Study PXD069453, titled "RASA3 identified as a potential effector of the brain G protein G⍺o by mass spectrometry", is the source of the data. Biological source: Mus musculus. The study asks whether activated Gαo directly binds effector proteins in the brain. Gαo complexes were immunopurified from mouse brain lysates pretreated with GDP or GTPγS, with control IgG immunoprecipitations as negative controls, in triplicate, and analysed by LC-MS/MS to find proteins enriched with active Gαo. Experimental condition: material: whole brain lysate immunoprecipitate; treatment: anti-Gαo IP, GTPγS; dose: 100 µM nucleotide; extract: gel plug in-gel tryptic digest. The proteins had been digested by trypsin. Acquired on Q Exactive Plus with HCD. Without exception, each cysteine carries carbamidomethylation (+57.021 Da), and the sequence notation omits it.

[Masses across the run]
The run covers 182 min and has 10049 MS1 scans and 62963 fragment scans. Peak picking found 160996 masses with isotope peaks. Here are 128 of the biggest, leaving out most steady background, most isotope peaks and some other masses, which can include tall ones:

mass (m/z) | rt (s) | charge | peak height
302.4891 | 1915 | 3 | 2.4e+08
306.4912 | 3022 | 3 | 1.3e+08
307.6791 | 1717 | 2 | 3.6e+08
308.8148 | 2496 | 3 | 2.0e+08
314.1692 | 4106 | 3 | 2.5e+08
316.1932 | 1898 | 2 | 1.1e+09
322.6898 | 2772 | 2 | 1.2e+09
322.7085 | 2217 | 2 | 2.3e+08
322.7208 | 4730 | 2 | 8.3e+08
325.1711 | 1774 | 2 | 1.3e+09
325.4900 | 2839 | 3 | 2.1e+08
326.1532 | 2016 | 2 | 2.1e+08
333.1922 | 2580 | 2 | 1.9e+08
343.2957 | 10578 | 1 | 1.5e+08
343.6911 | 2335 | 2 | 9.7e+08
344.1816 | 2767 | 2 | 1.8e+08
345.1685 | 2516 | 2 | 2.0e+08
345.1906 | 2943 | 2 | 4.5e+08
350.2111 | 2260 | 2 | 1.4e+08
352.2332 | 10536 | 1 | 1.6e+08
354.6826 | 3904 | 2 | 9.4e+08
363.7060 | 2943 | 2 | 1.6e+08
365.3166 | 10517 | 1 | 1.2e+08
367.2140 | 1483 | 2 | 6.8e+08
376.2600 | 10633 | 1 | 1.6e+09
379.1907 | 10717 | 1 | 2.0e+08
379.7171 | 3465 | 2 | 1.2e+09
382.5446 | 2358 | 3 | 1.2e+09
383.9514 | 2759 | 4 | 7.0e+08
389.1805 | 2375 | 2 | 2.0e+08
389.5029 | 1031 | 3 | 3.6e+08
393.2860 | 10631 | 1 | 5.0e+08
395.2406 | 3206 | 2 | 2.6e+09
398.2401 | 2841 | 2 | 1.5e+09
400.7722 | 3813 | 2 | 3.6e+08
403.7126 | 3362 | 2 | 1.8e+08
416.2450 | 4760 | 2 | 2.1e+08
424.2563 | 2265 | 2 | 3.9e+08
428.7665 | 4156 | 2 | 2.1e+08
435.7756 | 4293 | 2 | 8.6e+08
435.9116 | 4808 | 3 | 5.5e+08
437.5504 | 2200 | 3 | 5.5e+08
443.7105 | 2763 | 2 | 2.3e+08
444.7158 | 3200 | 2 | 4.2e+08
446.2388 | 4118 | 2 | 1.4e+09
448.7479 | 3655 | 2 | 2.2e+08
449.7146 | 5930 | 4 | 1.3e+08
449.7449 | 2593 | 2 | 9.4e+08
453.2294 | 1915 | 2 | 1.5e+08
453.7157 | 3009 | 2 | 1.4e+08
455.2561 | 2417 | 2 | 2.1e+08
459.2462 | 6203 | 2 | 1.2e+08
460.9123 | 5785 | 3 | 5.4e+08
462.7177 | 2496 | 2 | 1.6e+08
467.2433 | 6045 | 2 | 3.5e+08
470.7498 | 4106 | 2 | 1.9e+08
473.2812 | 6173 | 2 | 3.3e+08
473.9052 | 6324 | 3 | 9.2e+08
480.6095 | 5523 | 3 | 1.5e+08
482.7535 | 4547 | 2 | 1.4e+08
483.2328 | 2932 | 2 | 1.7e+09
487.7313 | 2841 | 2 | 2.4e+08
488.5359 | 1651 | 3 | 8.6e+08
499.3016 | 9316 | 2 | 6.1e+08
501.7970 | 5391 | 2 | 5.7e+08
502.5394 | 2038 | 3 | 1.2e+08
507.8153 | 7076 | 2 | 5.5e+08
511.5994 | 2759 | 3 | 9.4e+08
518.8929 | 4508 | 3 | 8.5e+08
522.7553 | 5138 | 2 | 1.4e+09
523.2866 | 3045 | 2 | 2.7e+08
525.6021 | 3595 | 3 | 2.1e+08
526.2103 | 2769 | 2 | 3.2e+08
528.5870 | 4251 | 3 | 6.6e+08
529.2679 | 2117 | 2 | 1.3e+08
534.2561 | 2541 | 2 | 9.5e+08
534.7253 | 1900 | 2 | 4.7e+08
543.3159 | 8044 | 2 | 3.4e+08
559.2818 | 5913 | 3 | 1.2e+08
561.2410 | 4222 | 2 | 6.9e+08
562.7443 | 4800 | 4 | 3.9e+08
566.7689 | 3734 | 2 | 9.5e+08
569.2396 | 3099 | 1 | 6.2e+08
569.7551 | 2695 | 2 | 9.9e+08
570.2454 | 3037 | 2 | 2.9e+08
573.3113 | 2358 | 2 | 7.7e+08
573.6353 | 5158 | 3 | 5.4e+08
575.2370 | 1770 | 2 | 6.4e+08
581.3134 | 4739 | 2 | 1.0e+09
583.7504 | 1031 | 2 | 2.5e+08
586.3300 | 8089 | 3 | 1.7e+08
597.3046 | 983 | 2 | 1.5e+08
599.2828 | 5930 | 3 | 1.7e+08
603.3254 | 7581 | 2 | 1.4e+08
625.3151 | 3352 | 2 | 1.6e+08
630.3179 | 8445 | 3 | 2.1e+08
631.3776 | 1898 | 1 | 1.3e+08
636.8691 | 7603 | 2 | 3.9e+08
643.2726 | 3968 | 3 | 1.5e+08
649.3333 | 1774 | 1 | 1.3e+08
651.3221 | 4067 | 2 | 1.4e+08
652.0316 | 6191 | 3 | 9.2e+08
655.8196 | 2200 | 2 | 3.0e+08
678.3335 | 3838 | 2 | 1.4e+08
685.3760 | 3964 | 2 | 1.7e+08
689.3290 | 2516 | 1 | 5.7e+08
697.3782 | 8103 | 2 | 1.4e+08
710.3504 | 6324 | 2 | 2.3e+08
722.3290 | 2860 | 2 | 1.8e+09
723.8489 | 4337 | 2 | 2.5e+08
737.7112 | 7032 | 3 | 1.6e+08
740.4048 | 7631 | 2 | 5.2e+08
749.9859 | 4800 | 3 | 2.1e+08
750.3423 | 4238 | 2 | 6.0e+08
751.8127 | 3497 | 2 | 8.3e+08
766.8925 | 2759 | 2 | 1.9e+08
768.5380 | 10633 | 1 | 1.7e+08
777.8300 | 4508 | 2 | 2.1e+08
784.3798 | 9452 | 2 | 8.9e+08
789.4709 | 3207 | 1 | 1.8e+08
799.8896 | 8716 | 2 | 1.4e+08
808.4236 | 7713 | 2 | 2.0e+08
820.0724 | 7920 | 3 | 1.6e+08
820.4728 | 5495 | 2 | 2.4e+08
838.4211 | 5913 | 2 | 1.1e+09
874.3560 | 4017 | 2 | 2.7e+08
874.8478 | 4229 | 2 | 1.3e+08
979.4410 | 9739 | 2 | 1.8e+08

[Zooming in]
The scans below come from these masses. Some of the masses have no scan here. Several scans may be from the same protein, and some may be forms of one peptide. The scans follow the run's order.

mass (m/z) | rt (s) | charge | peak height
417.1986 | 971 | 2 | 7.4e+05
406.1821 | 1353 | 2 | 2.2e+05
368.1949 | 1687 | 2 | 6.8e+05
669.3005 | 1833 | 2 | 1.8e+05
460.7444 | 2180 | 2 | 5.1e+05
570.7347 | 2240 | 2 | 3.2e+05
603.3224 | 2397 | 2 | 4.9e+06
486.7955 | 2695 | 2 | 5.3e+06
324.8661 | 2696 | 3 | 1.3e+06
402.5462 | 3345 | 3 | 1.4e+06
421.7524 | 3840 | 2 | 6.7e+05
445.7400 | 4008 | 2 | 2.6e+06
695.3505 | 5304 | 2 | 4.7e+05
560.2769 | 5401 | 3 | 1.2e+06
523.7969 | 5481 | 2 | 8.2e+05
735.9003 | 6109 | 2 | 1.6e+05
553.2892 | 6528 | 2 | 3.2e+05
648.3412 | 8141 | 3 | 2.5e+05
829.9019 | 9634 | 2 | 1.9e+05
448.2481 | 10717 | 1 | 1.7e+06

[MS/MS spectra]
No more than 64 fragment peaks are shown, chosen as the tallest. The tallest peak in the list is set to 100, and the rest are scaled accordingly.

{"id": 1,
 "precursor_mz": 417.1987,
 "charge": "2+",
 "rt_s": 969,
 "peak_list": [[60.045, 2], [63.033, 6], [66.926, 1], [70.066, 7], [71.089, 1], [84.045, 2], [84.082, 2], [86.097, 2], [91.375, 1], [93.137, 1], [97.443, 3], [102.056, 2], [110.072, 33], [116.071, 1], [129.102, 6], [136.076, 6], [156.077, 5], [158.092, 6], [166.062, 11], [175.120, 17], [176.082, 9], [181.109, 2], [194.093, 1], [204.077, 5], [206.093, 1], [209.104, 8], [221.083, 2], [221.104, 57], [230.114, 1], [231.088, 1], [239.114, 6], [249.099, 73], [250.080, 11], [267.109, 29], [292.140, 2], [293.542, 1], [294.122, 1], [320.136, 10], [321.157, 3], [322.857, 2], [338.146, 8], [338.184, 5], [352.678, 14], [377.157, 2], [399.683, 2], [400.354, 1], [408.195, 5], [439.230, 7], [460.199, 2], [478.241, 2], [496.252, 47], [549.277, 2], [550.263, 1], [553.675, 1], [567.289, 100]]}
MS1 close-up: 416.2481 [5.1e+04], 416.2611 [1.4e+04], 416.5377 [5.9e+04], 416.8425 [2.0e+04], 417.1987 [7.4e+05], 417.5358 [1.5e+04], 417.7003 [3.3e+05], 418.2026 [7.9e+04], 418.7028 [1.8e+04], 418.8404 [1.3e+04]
Annotated peaks:
- y5+, 567.289
- b2-H2O+, 249.099
- y4+, 496.252
- imm. H, 110.072
- b2+, 267.109
- y1+, 175.120
- y6++, 352.678
- b3-H2O+, 320.136
- b3+, 338.146
- HA internal, 209.104
- y3+, 439.230
- imm. Y, 136.076
- y1-NH3+, 158.092
- a2+, 239.114
- p-H2O++, 408.195
- y2+, 338.184
- y2-NH3+, 321.157
- y5-H2O+, 549.277
- imm. E-H2O, 84.045
- y4-H2O+, 478.241
- b4-H2O+, 377.157
- a1+, 102.056
- HA-CO internal, 181.109
- y5-NH3+, 550.263
- AGT internal, 230.114
Assignment: EHAGTYR
Estimated probability: 99%
Protein: Intercellular adhesion molecule 5 (Icam5, Q60625) (or a close relative)

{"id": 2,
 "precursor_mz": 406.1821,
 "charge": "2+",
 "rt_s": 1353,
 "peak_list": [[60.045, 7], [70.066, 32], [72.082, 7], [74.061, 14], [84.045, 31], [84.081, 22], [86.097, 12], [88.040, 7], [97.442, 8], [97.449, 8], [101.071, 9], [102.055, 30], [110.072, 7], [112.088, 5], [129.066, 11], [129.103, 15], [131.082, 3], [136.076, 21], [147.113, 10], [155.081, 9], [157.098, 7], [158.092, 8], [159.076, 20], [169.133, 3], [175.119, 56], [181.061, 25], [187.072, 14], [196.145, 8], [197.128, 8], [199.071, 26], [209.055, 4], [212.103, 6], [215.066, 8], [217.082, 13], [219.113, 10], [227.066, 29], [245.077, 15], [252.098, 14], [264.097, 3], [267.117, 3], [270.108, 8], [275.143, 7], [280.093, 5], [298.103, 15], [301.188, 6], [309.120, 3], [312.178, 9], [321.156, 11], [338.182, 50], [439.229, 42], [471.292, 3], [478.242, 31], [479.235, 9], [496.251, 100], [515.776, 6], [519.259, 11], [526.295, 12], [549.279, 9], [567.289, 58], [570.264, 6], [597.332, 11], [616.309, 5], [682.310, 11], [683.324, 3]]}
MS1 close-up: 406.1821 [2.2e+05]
Annotated peaks:
- y4+, 496.251
- y5+, 567.289
- y1+, 175.119
- y2+, 338.182
- y3+, 439.229
- y4-H2O+, 478.242
- imm. E-H2O, 84.045
- a1+, 102.055
- b2-H2O+, 227.066
- imm. Y, 136.076
- GT internal, 159.076
- b2+, 245.077
- b3-H2O+, 298.103
- DA internal, 187.072
- imm. T, 74.061
- a2+, 217.082
- y6+, 682.310
- y2-NH3+, 321.156
- AG internal, 129.066
- y5-H2O+, 549.279
- AG-CO internal, 101.071
- y1-NH3+, 158.092
- imm. D, 88.040
- y5-H2O++, 275.143
- imm. R-NH3, 112.088
- GT-CO internal, 131.082
Assignment: EDAGTYR
Estimated probability: 99%
Protein: Intercellular adhesion molecule 5 (Icam5, Q60625)

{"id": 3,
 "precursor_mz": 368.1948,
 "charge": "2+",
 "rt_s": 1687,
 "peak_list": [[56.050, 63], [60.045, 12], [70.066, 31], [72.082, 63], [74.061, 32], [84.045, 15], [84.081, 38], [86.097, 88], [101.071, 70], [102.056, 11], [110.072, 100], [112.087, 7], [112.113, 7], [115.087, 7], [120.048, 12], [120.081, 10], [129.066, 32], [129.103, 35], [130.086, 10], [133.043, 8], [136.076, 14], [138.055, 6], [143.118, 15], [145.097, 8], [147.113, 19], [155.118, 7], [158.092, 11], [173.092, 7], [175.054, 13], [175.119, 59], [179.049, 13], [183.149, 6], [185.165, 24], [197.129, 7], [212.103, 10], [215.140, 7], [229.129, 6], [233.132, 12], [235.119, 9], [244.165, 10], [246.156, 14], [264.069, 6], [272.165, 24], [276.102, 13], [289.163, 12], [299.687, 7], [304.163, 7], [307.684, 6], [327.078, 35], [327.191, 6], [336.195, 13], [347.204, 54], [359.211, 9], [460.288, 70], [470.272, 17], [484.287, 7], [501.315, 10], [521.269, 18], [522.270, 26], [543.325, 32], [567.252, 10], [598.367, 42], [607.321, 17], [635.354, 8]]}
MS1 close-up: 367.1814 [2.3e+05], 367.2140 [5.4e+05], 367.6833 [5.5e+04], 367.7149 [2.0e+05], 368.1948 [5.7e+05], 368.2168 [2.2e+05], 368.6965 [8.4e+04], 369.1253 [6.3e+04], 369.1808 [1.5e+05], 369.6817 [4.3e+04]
Annotated peaks:
- imm. L/I, 86.097
- a2+, 101.071
- y4+, 460.288
- y1+, 175.119
- y3+, 347.204
- imm. T, 74.061
- b2+, 129.066
- y5-CH4SO+, 543.325
- y5-CH4SO++, 272.165
- y5+, 607.321
- y2+, 246.156
- b3+, 276.102
- p-CH4SO++, 336.195
- y1-NH3+, 158.092
- b3-CH4SO+, 212.103
- y5++, 304.163
- imm. R-NH3, 112.087
- y2-NH3+, 229.129
Assignment: GAM[Oxidation]LTAR
Estimated probability: 95%
Protein: Intercellular adhesion molecule 5 (Icam5, Q60625)

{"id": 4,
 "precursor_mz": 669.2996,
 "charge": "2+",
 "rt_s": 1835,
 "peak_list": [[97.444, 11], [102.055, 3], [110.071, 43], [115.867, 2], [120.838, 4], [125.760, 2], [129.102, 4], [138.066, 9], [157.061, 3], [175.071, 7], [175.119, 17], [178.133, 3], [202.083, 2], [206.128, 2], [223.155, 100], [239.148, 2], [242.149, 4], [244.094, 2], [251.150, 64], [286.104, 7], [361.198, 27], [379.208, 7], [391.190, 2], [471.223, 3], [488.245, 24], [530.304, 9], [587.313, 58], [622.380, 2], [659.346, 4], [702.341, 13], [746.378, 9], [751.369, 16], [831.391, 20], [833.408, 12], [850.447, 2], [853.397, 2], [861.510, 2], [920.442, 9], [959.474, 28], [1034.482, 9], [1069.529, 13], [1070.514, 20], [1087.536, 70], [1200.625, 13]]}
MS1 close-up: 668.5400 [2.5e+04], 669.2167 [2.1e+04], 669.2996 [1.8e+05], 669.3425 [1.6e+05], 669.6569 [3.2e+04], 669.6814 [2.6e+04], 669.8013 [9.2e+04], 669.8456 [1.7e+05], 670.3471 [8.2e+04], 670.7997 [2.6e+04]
Annotated peaks:
- y1+, 175.119
- y8+, 833.408
- y9+, 920.442
- y7+, 746.378
- y10+, 1034.482
- y5+, 530.304
- b3-H2O+, 286.104
- b2+, 175.071
- y6+, 659.346
- imm. E, 102.055
- b2-H2O+, 157.061
Assignment: SSENSSSEGNALR
Estimated probability: 90%
Protein: Guanine nucleotide exchange factor DBS (Mcf2l, Q64096)
Another precursor seems to contribute: HIQKEDVPSER, 2+, precursor 669.34. Ions: b2+ 251.150, b3+ 379.208, y3+ 391.190, y4+ 488.245, y5+ 587.313, y6+ 702.341, b6+ 751.369, y8+ 959.474, y9+ 1087.536, y10+ 1200.625

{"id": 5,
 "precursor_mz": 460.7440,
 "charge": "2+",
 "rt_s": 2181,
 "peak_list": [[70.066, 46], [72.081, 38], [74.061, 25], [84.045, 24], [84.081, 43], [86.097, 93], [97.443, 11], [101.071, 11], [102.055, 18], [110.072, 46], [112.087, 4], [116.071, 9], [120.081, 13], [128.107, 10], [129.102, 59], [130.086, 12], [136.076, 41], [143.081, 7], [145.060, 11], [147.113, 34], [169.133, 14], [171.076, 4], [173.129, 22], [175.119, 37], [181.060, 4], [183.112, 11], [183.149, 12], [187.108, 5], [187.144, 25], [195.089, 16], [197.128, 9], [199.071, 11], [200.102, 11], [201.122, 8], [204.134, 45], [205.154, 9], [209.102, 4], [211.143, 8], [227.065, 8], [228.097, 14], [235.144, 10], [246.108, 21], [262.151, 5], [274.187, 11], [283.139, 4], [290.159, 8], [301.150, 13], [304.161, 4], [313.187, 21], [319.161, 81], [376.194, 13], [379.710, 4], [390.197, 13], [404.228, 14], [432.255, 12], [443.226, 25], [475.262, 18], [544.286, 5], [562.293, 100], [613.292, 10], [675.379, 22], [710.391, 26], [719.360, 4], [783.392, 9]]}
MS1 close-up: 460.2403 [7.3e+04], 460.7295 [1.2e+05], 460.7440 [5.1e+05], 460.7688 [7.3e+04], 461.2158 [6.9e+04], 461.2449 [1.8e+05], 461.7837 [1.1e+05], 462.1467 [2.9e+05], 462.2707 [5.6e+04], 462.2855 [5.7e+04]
Annotated peaks:
- y5+, 562.293
- imm. L/I, 86.097
- imm. V, 72.081
- y1+, 175.119
- imm. T, 74.061
- y6+, 675.379
- b3+, 246.108
- y4+, 475.262
- b3-H2O+, 228.097
- SVN internal, 301.150
- y3+, 376.194
- b2+, 145.060
- y2+, 262.151
- y5-H2O+, 544.286
- imm. R-NH3, 112.087
- SVN-H2O internal, 283.139
- y7-H2O++, 379.710
Assignment: SGTISVNSR
Estimated probability: 99%
Protein: Neurexin-3 (Nrxn3, Q6P9K9)

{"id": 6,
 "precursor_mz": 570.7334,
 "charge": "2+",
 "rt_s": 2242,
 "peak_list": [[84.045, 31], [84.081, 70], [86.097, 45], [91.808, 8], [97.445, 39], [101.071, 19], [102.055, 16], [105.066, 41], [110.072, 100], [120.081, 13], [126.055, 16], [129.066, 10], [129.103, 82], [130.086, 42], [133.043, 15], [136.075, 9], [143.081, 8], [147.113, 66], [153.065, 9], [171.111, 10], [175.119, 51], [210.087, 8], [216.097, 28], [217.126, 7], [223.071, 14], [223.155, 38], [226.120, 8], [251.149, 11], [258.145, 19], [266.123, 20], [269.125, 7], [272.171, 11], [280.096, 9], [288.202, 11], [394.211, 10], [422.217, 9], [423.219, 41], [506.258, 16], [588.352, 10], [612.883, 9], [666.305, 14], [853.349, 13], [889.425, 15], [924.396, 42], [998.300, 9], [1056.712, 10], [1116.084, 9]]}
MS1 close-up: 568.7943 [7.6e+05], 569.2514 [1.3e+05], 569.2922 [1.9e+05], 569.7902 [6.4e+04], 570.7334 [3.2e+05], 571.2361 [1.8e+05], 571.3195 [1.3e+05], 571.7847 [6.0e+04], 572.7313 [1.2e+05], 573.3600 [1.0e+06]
Annotated peaks: no ion series assigned
Assignment: not identified

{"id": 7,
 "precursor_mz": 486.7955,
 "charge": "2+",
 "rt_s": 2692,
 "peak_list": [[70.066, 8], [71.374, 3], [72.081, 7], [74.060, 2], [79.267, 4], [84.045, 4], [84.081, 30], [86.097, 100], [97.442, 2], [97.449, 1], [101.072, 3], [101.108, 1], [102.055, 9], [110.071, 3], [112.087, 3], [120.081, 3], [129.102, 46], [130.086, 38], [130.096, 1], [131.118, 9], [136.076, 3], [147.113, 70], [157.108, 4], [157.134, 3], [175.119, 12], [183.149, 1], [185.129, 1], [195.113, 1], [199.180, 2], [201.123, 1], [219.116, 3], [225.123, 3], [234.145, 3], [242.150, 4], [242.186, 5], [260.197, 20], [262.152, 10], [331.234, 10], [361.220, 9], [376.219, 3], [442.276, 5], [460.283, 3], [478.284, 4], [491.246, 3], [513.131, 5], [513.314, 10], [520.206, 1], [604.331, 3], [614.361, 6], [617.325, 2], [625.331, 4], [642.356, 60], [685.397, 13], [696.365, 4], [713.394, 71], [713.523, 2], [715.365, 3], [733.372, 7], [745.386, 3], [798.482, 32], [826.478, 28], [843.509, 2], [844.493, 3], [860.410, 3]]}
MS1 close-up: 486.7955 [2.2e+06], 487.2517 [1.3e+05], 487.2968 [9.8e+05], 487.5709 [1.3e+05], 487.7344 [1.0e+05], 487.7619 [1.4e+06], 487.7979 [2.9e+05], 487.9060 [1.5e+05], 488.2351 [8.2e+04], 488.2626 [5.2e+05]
Annotated peaks:
- imm. L/I, 86.097
- b7+, 713.394
- y1+, 147.113
- b6+, 642.356
- y1-H2O+, 129.102
- y1-NH3+, 130.086
- a8+, 798.482
- imm. K-NH3, 84.081
- b8+, 826.478
- y2+, 260.197
- a7+, 685.397
- y3+, 331.234
- b5+, 513.314
- imm. E, 102.055
- a6+, 614.361
- y2-H2O+, 242.186
- b4+, 442.276
- imm. E-H2O, 84.045
- b7-NH3+, 696.365
- b6-NH3+, 625.331
- p-NH3++, 478.284
- imm. R-NH3, 112.087
- AL-CO internal, 157.134
- imm. T, 74.060
- imm. K, 101.108
- AL internal, 185.129
Assignment: RITAAEALK
Estimated probability: 99%
Protein: Calcium/calmodulin-dependent protein kinase type II subunit alpha (Camk2a, P11798)

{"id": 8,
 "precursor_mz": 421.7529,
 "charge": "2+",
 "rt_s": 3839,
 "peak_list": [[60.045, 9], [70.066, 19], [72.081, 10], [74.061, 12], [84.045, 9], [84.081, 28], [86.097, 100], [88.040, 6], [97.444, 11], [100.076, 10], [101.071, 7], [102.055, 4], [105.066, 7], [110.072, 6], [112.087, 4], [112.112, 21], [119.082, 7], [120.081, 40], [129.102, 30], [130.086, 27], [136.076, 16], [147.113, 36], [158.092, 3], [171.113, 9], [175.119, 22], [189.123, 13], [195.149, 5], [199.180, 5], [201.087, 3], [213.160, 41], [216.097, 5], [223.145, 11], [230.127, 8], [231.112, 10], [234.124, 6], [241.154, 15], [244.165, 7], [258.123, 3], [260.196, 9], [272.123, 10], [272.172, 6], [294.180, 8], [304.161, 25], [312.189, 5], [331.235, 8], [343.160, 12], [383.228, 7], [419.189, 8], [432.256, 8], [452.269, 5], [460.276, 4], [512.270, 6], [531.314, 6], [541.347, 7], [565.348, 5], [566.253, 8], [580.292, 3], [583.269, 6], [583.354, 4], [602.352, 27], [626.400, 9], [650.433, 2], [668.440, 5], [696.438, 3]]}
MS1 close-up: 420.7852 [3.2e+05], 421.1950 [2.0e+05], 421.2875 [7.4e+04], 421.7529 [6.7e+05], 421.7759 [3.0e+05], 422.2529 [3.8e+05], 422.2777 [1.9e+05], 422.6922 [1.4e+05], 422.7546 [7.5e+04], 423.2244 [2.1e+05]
Relative to scan 7, the neutral mass is about 130.09 Da lighter. The peaks in common include that scan's y1+, y2+ and y3+. Moved by the same mass: that scan's b4+ to 312.189 (b3+ here), b5+ to 383.228 (b4+ here), b6+ to 512.270 (b5+ here).
Annotated peaks:
- imm. L/I, 86.097
- a2+, 213.160
- y1+, 147.113
- y1-H2O+, 129.102
- imm. K-NH3, 84.081
- y1-NH3+, 130.086
- y6+, 602.352
- a1+, 112.112
- b2+, 241.154
- imm. T, 74.061
- AAEA internal, 343.160
- b2-H2O+, 223.145
- AAE internal, 272.123
- y2+, 260.196
- imm. E-H2O, 84.045
- b3-H2O+, 294.180
- y3+, 331.235
- b4+, 383.228
- y5+, 531.314
- b5+, 512.270
- b3+, 312.189
- y4+, 460.276
- imm. E, 102.055
- AE internal, 201.087
Assignment: [Delta:H(2)C(2)]-ITAAEALK
Estimated probability: 90%
Protein: Calcium/calmodulin-dependent protein kinase type II subunit alpha (Camk2a, P11798)

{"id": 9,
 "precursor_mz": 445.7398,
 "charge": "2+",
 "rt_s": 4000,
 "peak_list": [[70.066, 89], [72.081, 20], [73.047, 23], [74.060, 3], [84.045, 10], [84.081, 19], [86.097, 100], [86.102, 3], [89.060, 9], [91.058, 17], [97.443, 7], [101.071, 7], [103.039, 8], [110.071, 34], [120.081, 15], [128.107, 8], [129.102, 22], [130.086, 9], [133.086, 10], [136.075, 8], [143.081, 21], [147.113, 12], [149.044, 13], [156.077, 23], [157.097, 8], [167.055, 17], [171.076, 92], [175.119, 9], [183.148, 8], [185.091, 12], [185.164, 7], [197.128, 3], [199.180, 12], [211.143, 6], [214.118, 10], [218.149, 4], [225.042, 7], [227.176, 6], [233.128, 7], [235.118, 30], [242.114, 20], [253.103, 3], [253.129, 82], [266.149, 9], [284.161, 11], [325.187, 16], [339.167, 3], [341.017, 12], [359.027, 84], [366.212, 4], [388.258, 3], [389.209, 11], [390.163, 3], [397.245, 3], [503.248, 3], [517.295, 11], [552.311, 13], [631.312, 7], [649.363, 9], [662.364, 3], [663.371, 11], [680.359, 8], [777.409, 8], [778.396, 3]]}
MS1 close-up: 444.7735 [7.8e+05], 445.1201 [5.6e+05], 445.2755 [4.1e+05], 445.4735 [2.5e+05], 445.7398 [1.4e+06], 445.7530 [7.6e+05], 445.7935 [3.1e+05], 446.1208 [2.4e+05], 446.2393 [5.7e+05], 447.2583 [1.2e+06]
Annotated peaks:
- imm. L/I, 86.097
- b2+, 171.076
- imm. P, 70.066
- y2+, 253.129
- imm. H, 110.071
- y2-H2O+, 235.118
- y1+, 156.077
- a2+, 143.081
- imm. V, 72.081
- b3+, 242.114
- y6++, 325.187
- y5+, 552.311
- PS internal, 185.091
- y8++, 389.209
- PSV internal, 284.161
- a3+, 214.118
- y6+, 649.363
- PSV-H2O internal, 266.149
- LP-CO internal, 183.148
- PS-CO internal, 157.097
- LP internal, 211.143
- y3+, 366.212
- b4+, 339.167
- PSVL internal, 397.245
Assignment: [Delta:H(2)C(2)]-SGAPSVLPH
Estimated probability: 80%
Protein: Calcium/calmodulin-dependent protein kinase type II subunit alpha (Camk2a, P11798), if the peptide is right

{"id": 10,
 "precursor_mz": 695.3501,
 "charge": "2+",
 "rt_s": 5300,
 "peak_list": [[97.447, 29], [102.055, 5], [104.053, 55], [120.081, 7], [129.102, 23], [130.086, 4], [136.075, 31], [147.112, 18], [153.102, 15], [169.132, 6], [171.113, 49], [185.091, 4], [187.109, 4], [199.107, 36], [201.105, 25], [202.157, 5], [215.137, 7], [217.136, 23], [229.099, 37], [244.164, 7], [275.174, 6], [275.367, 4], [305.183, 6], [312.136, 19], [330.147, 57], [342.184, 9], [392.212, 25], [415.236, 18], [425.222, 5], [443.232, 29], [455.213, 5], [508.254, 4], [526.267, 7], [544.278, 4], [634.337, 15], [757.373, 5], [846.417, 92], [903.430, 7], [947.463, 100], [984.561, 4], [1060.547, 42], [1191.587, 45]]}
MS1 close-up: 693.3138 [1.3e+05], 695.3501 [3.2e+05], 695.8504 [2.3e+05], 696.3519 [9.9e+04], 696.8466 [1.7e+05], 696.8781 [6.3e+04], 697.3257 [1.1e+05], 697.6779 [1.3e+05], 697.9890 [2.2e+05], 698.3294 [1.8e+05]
Annotated peaks:
- y9+, 947.463
- y8+, 846.417
- b3+, 330.147
- imm. M, 104.053
- a2+, 171.113
- y11+, 1191.587
- y10+, 1060.547
- PM internal, 229.099
- b2+, 199.107
- b4+, 443.232
- PM-CO internal, 201.105
- y4+, 392.212
- y1-H2O+, 129.102
- b3-H2O+, 312.136
- a4+, 415.236
- y1+, 147.112
- y6+, 634.337
- PMI internal, 342.184
- b5-H2O+, 526.267
- IT internal, 215.137
- y3+, 305.183
- imm. E, 102.055
- b4-H2O+, 425.222
- PDLE internal, 455.213
- y1-NH3+, 130.086
- b5+, 544.278
Assignment: TPMITPDLESGTK
Estimated probability: 99%
Protein: Plexin-A1 (Plxna1, P70206)

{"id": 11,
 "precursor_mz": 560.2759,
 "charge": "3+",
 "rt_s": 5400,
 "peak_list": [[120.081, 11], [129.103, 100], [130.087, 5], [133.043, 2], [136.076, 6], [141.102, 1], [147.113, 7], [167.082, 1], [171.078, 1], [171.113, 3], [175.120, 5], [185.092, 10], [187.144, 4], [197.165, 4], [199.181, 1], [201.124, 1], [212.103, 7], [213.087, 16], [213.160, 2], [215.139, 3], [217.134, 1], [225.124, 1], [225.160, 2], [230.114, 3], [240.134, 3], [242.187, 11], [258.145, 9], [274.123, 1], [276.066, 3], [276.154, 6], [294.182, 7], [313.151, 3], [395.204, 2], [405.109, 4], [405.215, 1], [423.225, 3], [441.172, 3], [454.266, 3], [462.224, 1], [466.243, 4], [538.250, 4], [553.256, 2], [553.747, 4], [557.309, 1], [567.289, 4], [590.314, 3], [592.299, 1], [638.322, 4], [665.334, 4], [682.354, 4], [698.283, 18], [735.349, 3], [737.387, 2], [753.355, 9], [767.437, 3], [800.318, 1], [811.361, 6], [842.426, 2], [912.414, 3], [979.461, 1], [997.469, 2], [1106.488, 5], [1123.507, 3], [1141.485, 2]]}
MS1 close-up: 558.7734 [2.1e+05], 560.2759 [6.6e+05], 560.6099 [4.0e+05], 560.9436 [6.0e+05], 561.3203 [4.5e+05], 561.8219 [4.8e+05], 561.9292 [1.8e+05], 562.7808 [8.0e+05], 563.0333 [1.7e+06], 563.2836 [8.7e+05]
Annotated peaks:
- imm. F, 120.081
- b2+, 242.187
- y7+, 753.355
- TAG-H2O internal, 212.103
- imm. Y, 136.076
- y1+, 175.120
- y5+, 567.289
- y6+, 638.322
- y4+, 466.243
- b6+, 682.354
- TAG internal, 230.114
- b4+, 454.266
- PDNN internal, 441.172
- y7-H2O+, 735.349
- y3+, 395.204
- b2-NH3+, 225.160
- y9+, 997.469
- y9-H2O+, 979.461
Assignment: KIPDNNPFDATAGYR
Estimated probability: 99%
Protein: Rab11 family-interacting protein 2 (Rab11fip2, G3XA57)

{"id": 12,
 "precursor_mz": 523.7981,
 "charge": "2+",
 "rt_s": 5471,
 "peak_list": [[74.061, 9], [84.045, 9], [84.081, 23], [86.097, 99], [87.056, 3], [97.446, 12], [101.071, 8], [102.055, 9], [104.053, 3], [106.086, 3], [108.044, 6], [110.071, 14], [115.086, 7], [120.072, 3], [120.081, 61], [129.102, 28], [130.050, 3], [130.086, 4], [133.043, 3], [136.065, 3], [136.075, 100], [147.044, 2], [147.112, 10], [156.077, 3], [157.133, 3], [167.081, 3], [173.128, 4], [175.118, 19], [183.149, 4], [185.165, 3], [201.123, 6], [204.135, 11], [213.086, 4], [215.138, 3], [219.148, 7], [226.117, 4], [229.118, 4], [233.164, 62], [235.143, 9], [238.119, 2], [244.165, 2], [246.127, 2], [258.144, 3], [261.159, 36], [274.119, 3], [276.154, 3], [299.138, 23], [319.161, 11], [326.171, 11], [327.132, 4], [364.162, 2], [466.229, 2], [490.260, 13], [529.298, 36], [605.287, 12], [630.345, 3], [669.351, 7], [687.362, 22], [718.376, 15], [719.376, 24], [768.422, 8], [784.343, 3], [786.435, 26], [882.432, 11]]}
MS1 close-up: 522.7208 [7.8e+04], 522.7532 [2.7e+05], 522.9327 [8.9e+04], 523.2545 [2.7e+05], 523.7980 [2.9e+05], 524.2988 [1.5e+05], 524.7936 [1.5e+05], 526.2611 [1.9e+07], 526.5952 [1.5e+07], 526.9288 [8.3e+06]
Annotated peaks:
- imm. L/I, 86.097
- a2+, 233.164
- imm. F, 120.081
- b2+, 261.159
- y5+, 529.298
- y1-H2O+, 129.102
- y8+, 786.435
- imm. K-NH3, 84.081
- y7+, 687.362
- y2+, 204.135
- y3+, 319.161
- PID internal, 326.171
- y1+, 147.112
- imm. T, 74.061
- y8-H2O+, 768.422
- y7-H2O+, 669.351
- ID-CO internal, 201.123
- ID internal, 229.118
- y1-NH3+, 130.086
- y6+, 630.345
- VGT internal, 258.144
Assignment: LFVGTPIDGK
Estimated probability: 99%
Protein: Plexin-A1 (Plxna1, P70206)

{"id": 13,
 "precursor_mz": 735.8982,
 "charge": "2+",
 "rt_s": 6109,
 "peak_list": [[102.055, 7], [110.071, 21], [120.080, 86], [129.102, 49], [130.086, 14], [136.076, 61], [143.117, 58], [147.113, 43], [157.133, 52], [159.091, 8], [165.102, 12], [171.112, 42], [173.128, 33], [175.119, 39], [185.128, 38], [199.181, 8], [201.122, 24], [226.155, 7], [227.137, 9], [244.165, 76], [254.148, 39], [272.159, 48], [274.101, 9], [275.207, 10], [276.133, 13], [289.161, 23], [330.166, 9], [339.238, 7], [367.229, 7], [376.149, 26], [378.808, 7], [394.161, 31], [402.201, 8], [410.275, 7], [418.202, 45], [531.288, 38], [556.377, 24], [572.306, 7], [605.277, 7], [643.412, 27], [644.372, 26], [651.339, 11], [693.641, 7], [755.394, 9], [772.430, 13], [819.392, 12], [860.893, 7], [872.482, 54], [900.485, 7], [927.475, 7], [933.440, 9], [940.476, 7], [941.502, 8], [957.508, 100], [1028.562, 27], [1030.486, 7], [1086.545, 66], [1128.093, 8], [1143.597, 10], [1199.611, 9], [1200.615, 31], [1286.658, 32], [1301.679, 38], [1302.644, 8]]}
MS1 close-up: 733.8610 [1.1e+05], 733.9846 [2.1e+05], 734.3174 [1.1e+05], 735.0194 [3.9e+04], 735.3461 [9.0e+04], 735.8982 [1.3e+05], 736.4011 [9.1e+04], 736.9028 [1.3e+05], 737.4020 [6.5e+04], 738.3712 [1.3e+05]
Annotated peaks:
- y8+, 957.508
- a3+, 244.165
- y9+, 1086.545
- a2+, 157.133
- b3+, 272.159
- y3+, 418.202
- b3-H2O+, 254.148
- y1+, 175.119
- y4+, 531.288
- b2+, 185.128
- LS-CO internal, 173.128
- y11+, 1286.658
- y5+, 644.372
- LS internal, 201.122
- y2+, 289.161
- y6+, 772.430
- y6-NH3+, 755.394
- SLE internal, 330.166
- imm. E, 102.055
- y8-NH3+, 940.476
- b4-H2O+, 367.229
- y7+, 900.485
Assignment: ALSLEGQQLIENR
Estimated probability: 99%
Protein: Guanine nucleotide exchange factor DBS (Mcf2l, Q64096)

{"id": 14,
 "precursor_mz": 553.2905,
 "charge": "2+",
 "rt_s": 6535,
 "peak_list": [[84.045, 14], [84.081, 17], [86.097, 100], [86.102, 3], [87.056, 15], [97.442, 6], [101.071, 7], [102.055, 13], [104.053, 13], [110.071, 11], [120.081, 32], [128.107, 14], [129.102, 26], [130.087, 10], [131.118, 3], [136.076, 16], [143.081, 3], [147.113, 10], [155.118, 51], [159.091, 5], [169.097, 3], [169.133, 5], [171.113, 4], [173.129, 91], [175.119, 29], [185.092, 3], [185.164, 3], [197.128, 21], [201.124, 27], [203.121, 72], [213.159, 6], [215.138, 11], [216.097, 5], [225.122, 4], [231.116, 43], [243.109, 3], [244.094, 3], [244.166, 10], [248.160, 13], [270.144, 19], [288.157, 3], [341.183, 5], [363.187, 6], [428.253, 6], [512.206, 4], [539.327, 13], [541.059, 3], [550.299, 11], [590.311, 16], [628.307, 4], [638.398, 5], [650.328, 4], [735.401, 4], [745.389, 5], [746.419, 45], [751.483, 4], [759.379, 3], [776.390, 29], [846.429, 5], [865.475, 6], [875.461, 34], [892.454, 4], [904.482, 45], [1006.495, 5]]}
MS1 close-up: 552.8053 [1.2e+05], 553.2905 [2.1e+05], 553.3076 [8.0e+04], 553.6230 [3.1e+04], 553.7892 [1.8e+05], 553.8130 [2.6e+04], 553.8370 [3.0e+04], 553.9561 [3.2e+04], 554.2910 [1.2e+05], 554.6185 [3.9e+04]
Annotated peaks:
- imm. L/I, 86.097
- a2+, 203.121
- b2+, 231.116
- y7+, 875.461
- y6+, 776.390
- y1-H2O+, 129.102
- imm. K-NH3, 84.081
- y5+, 590.311
- imm. N, 87.056
- imm. M, 104.053
- y2+, 248.160
- y1-NH3+, 130.087
- y1+, 147.113
- y3+, 363.187
- imm. W, 159.091
- y8+, 1006.495
Assignment: VMVWNLDTK
Estimated probability: 99%
Protein: Coronin-2A (Coro2a, Q8C0P5)

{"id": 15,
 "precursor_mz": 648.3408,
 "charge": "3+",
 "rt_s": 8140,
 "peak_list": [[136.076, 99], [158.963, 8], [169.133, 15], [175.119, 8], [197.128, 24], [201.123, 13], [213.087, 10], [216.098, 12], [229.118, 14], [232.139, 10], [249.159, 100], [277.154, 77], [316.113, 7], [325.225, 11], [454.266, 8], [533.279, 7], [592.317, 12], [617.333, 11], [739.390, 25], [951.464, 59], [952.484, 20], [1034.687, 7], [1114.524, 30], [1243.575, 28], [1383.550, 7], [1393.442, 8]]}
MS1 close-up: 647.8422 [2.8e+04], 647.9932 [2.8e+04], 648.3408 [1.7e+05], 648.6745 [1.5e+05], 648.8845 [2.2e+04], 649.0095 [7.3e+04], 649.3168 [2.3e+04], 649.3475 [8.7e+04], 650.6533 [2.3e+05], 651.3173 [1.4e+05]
Annotated peaks:
- a2+, 249.159
- imm. Y, 136.076
- b2+, 277.154
- y8+, 951.464
- y9+, 1114.524
- y10+, 1243.575
- y6+, 739.390
- VP internal, 197.128
- VP-CO internal, 169.133
- y5+, 592.317
- PD internal, 213.087
- y2+, 232.139
- PVKE internal, 454.266
- y1+, 175.119
Assignment: LYVPVKEYPDFNFVGR
Estimated probability: 99%
Protein: KH domain-containing RNA-binding protein QKI (Qki, Q9QYS9)

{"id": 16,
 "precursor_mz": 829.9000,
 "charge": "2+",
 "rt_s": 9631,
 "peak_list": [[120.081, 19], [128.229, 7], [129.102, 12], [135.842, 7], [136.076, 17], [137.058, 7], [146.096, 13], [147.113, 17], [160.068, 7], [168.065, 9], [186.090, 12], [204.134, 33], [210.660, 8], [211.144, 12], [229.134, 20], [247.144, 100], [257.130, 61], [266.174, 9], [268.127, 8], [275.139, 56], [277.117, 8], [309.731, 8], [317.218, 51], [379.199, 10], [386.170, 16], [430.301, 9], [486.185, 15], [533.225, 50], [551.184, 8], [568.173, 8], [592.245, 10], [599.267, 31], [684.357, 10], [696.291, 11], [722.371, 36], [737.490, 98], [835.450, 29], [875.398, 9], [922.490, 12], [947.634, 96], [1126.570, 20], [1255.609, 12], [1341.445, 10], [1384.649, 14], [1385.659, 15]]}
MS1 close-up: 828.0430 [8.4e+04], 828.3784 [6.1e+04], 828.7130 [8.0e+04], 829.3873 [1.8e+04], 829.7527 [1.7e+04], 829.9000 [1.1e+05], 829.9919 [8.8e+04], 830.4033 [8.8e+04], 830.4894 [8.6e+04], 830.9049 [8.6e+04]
Annotated peaks:
- a2+, 247.144
- b2-H2O+, 257.130
- b2+, 275.139
- y3+, 317.218
- b4+, 533.225
- y6+, 722.371
- y2+, 204.134
- y7+, 835.450
- y9+, 1126.570
- imm. F, 120.081
- imm. Y, 136.076
- y1+, 147.113
- b3-H2O+, 386.170
- y11+ M+1, 1385.659
- y11+, 1384.649
- a1+, 146.096
- y1-H2O+, 129.102
- y10+, 1255.609
- b5+, 696.291
- FE internal, 277.117
Assignment: [Delta:H(2)C(2)]-FTEEYQLFEELGK
Estimated probability: 85%
Protein: Calcium/calmodulin-dependent protein kinase type II subunit alpha (Camk2a, P11798)

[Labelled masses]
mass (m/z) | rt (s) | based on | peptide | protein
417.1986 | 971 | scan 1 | EHAGTYR | Icam5 (or a close relative)
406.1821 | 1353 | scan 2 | EDAGTYR | Icam5
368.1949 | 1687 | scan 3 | GAM[Oxidation]LTAR | Icam5
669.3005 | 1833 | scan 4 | SSENSSSEGNALR | Mcf2l
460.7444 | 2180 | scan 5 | SGTISVNSR | Nrxn3
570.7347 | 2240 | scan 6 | unknown | -
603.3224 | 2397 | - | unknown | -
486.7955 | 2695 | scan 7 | RITAAEALK | Camk2a
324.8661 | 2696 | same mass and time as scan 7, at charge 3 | RITAAEALK | Camk2a
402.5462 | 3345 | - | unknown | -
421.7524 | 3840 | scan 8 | [Delta:H(2)C(2)]-ITAAEALK | Camk2a
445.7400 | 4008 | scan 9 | [Delta:H(2)C(2)]-SGAPSVLPH (uncertain) | Camk2a, if the peptide is right
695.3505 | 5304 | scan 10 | TPMITPDLESGTK | Plxna1
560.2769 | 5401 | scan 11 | KIPDNNPFDATAGYR | Rab11fip2
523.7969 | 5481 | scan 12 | LFVGTPIDGK | Plxna1
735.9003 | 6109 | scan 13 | ALSLEGQQLIENR | Mcf2l
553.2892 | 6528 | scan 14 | VMVWNLDTK | Coro2a
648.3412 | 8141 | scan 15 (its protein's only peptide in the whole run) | LYVPVKEYPDFNFVGR | Qki (rests on one peptide)
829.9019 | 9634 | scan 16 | [Delta:H(2)C(2)]-FTEEYQLFEELGK | Camk2a
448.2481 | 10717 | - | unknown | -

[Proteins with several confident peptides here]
- Scans 1, 2 and 3: 3 peptides of Intercellular adhesion molecule 5 (Icam5, Q60625). These scans cover residues 178-184, 544-550 and 717-723 of its 917 residues. 1 of the peptides could also come from a close relative.
- Scans 4 and 13: 2 peptides of Guanine nucleotide exchange factor DBS (Mcf2l, Q64096). These scans cover residues 410-422 and 588-600 of its 1149 residues.
- Scans 7, 8 and 16: 3 peptides of Calcium/calmodulin-dependent protein kinase type II subunit alpha (Camk2a, P11798). These scans cover residues 9-21 and 259-267 of its 478 residues. Scan 9 may belong here too.
- Scans 10 and 12: 2 peptides of Plexin-A1 (Plxna1, P70206). These scans cover residues 183-192 and 1638-1650 of its 1894 residues.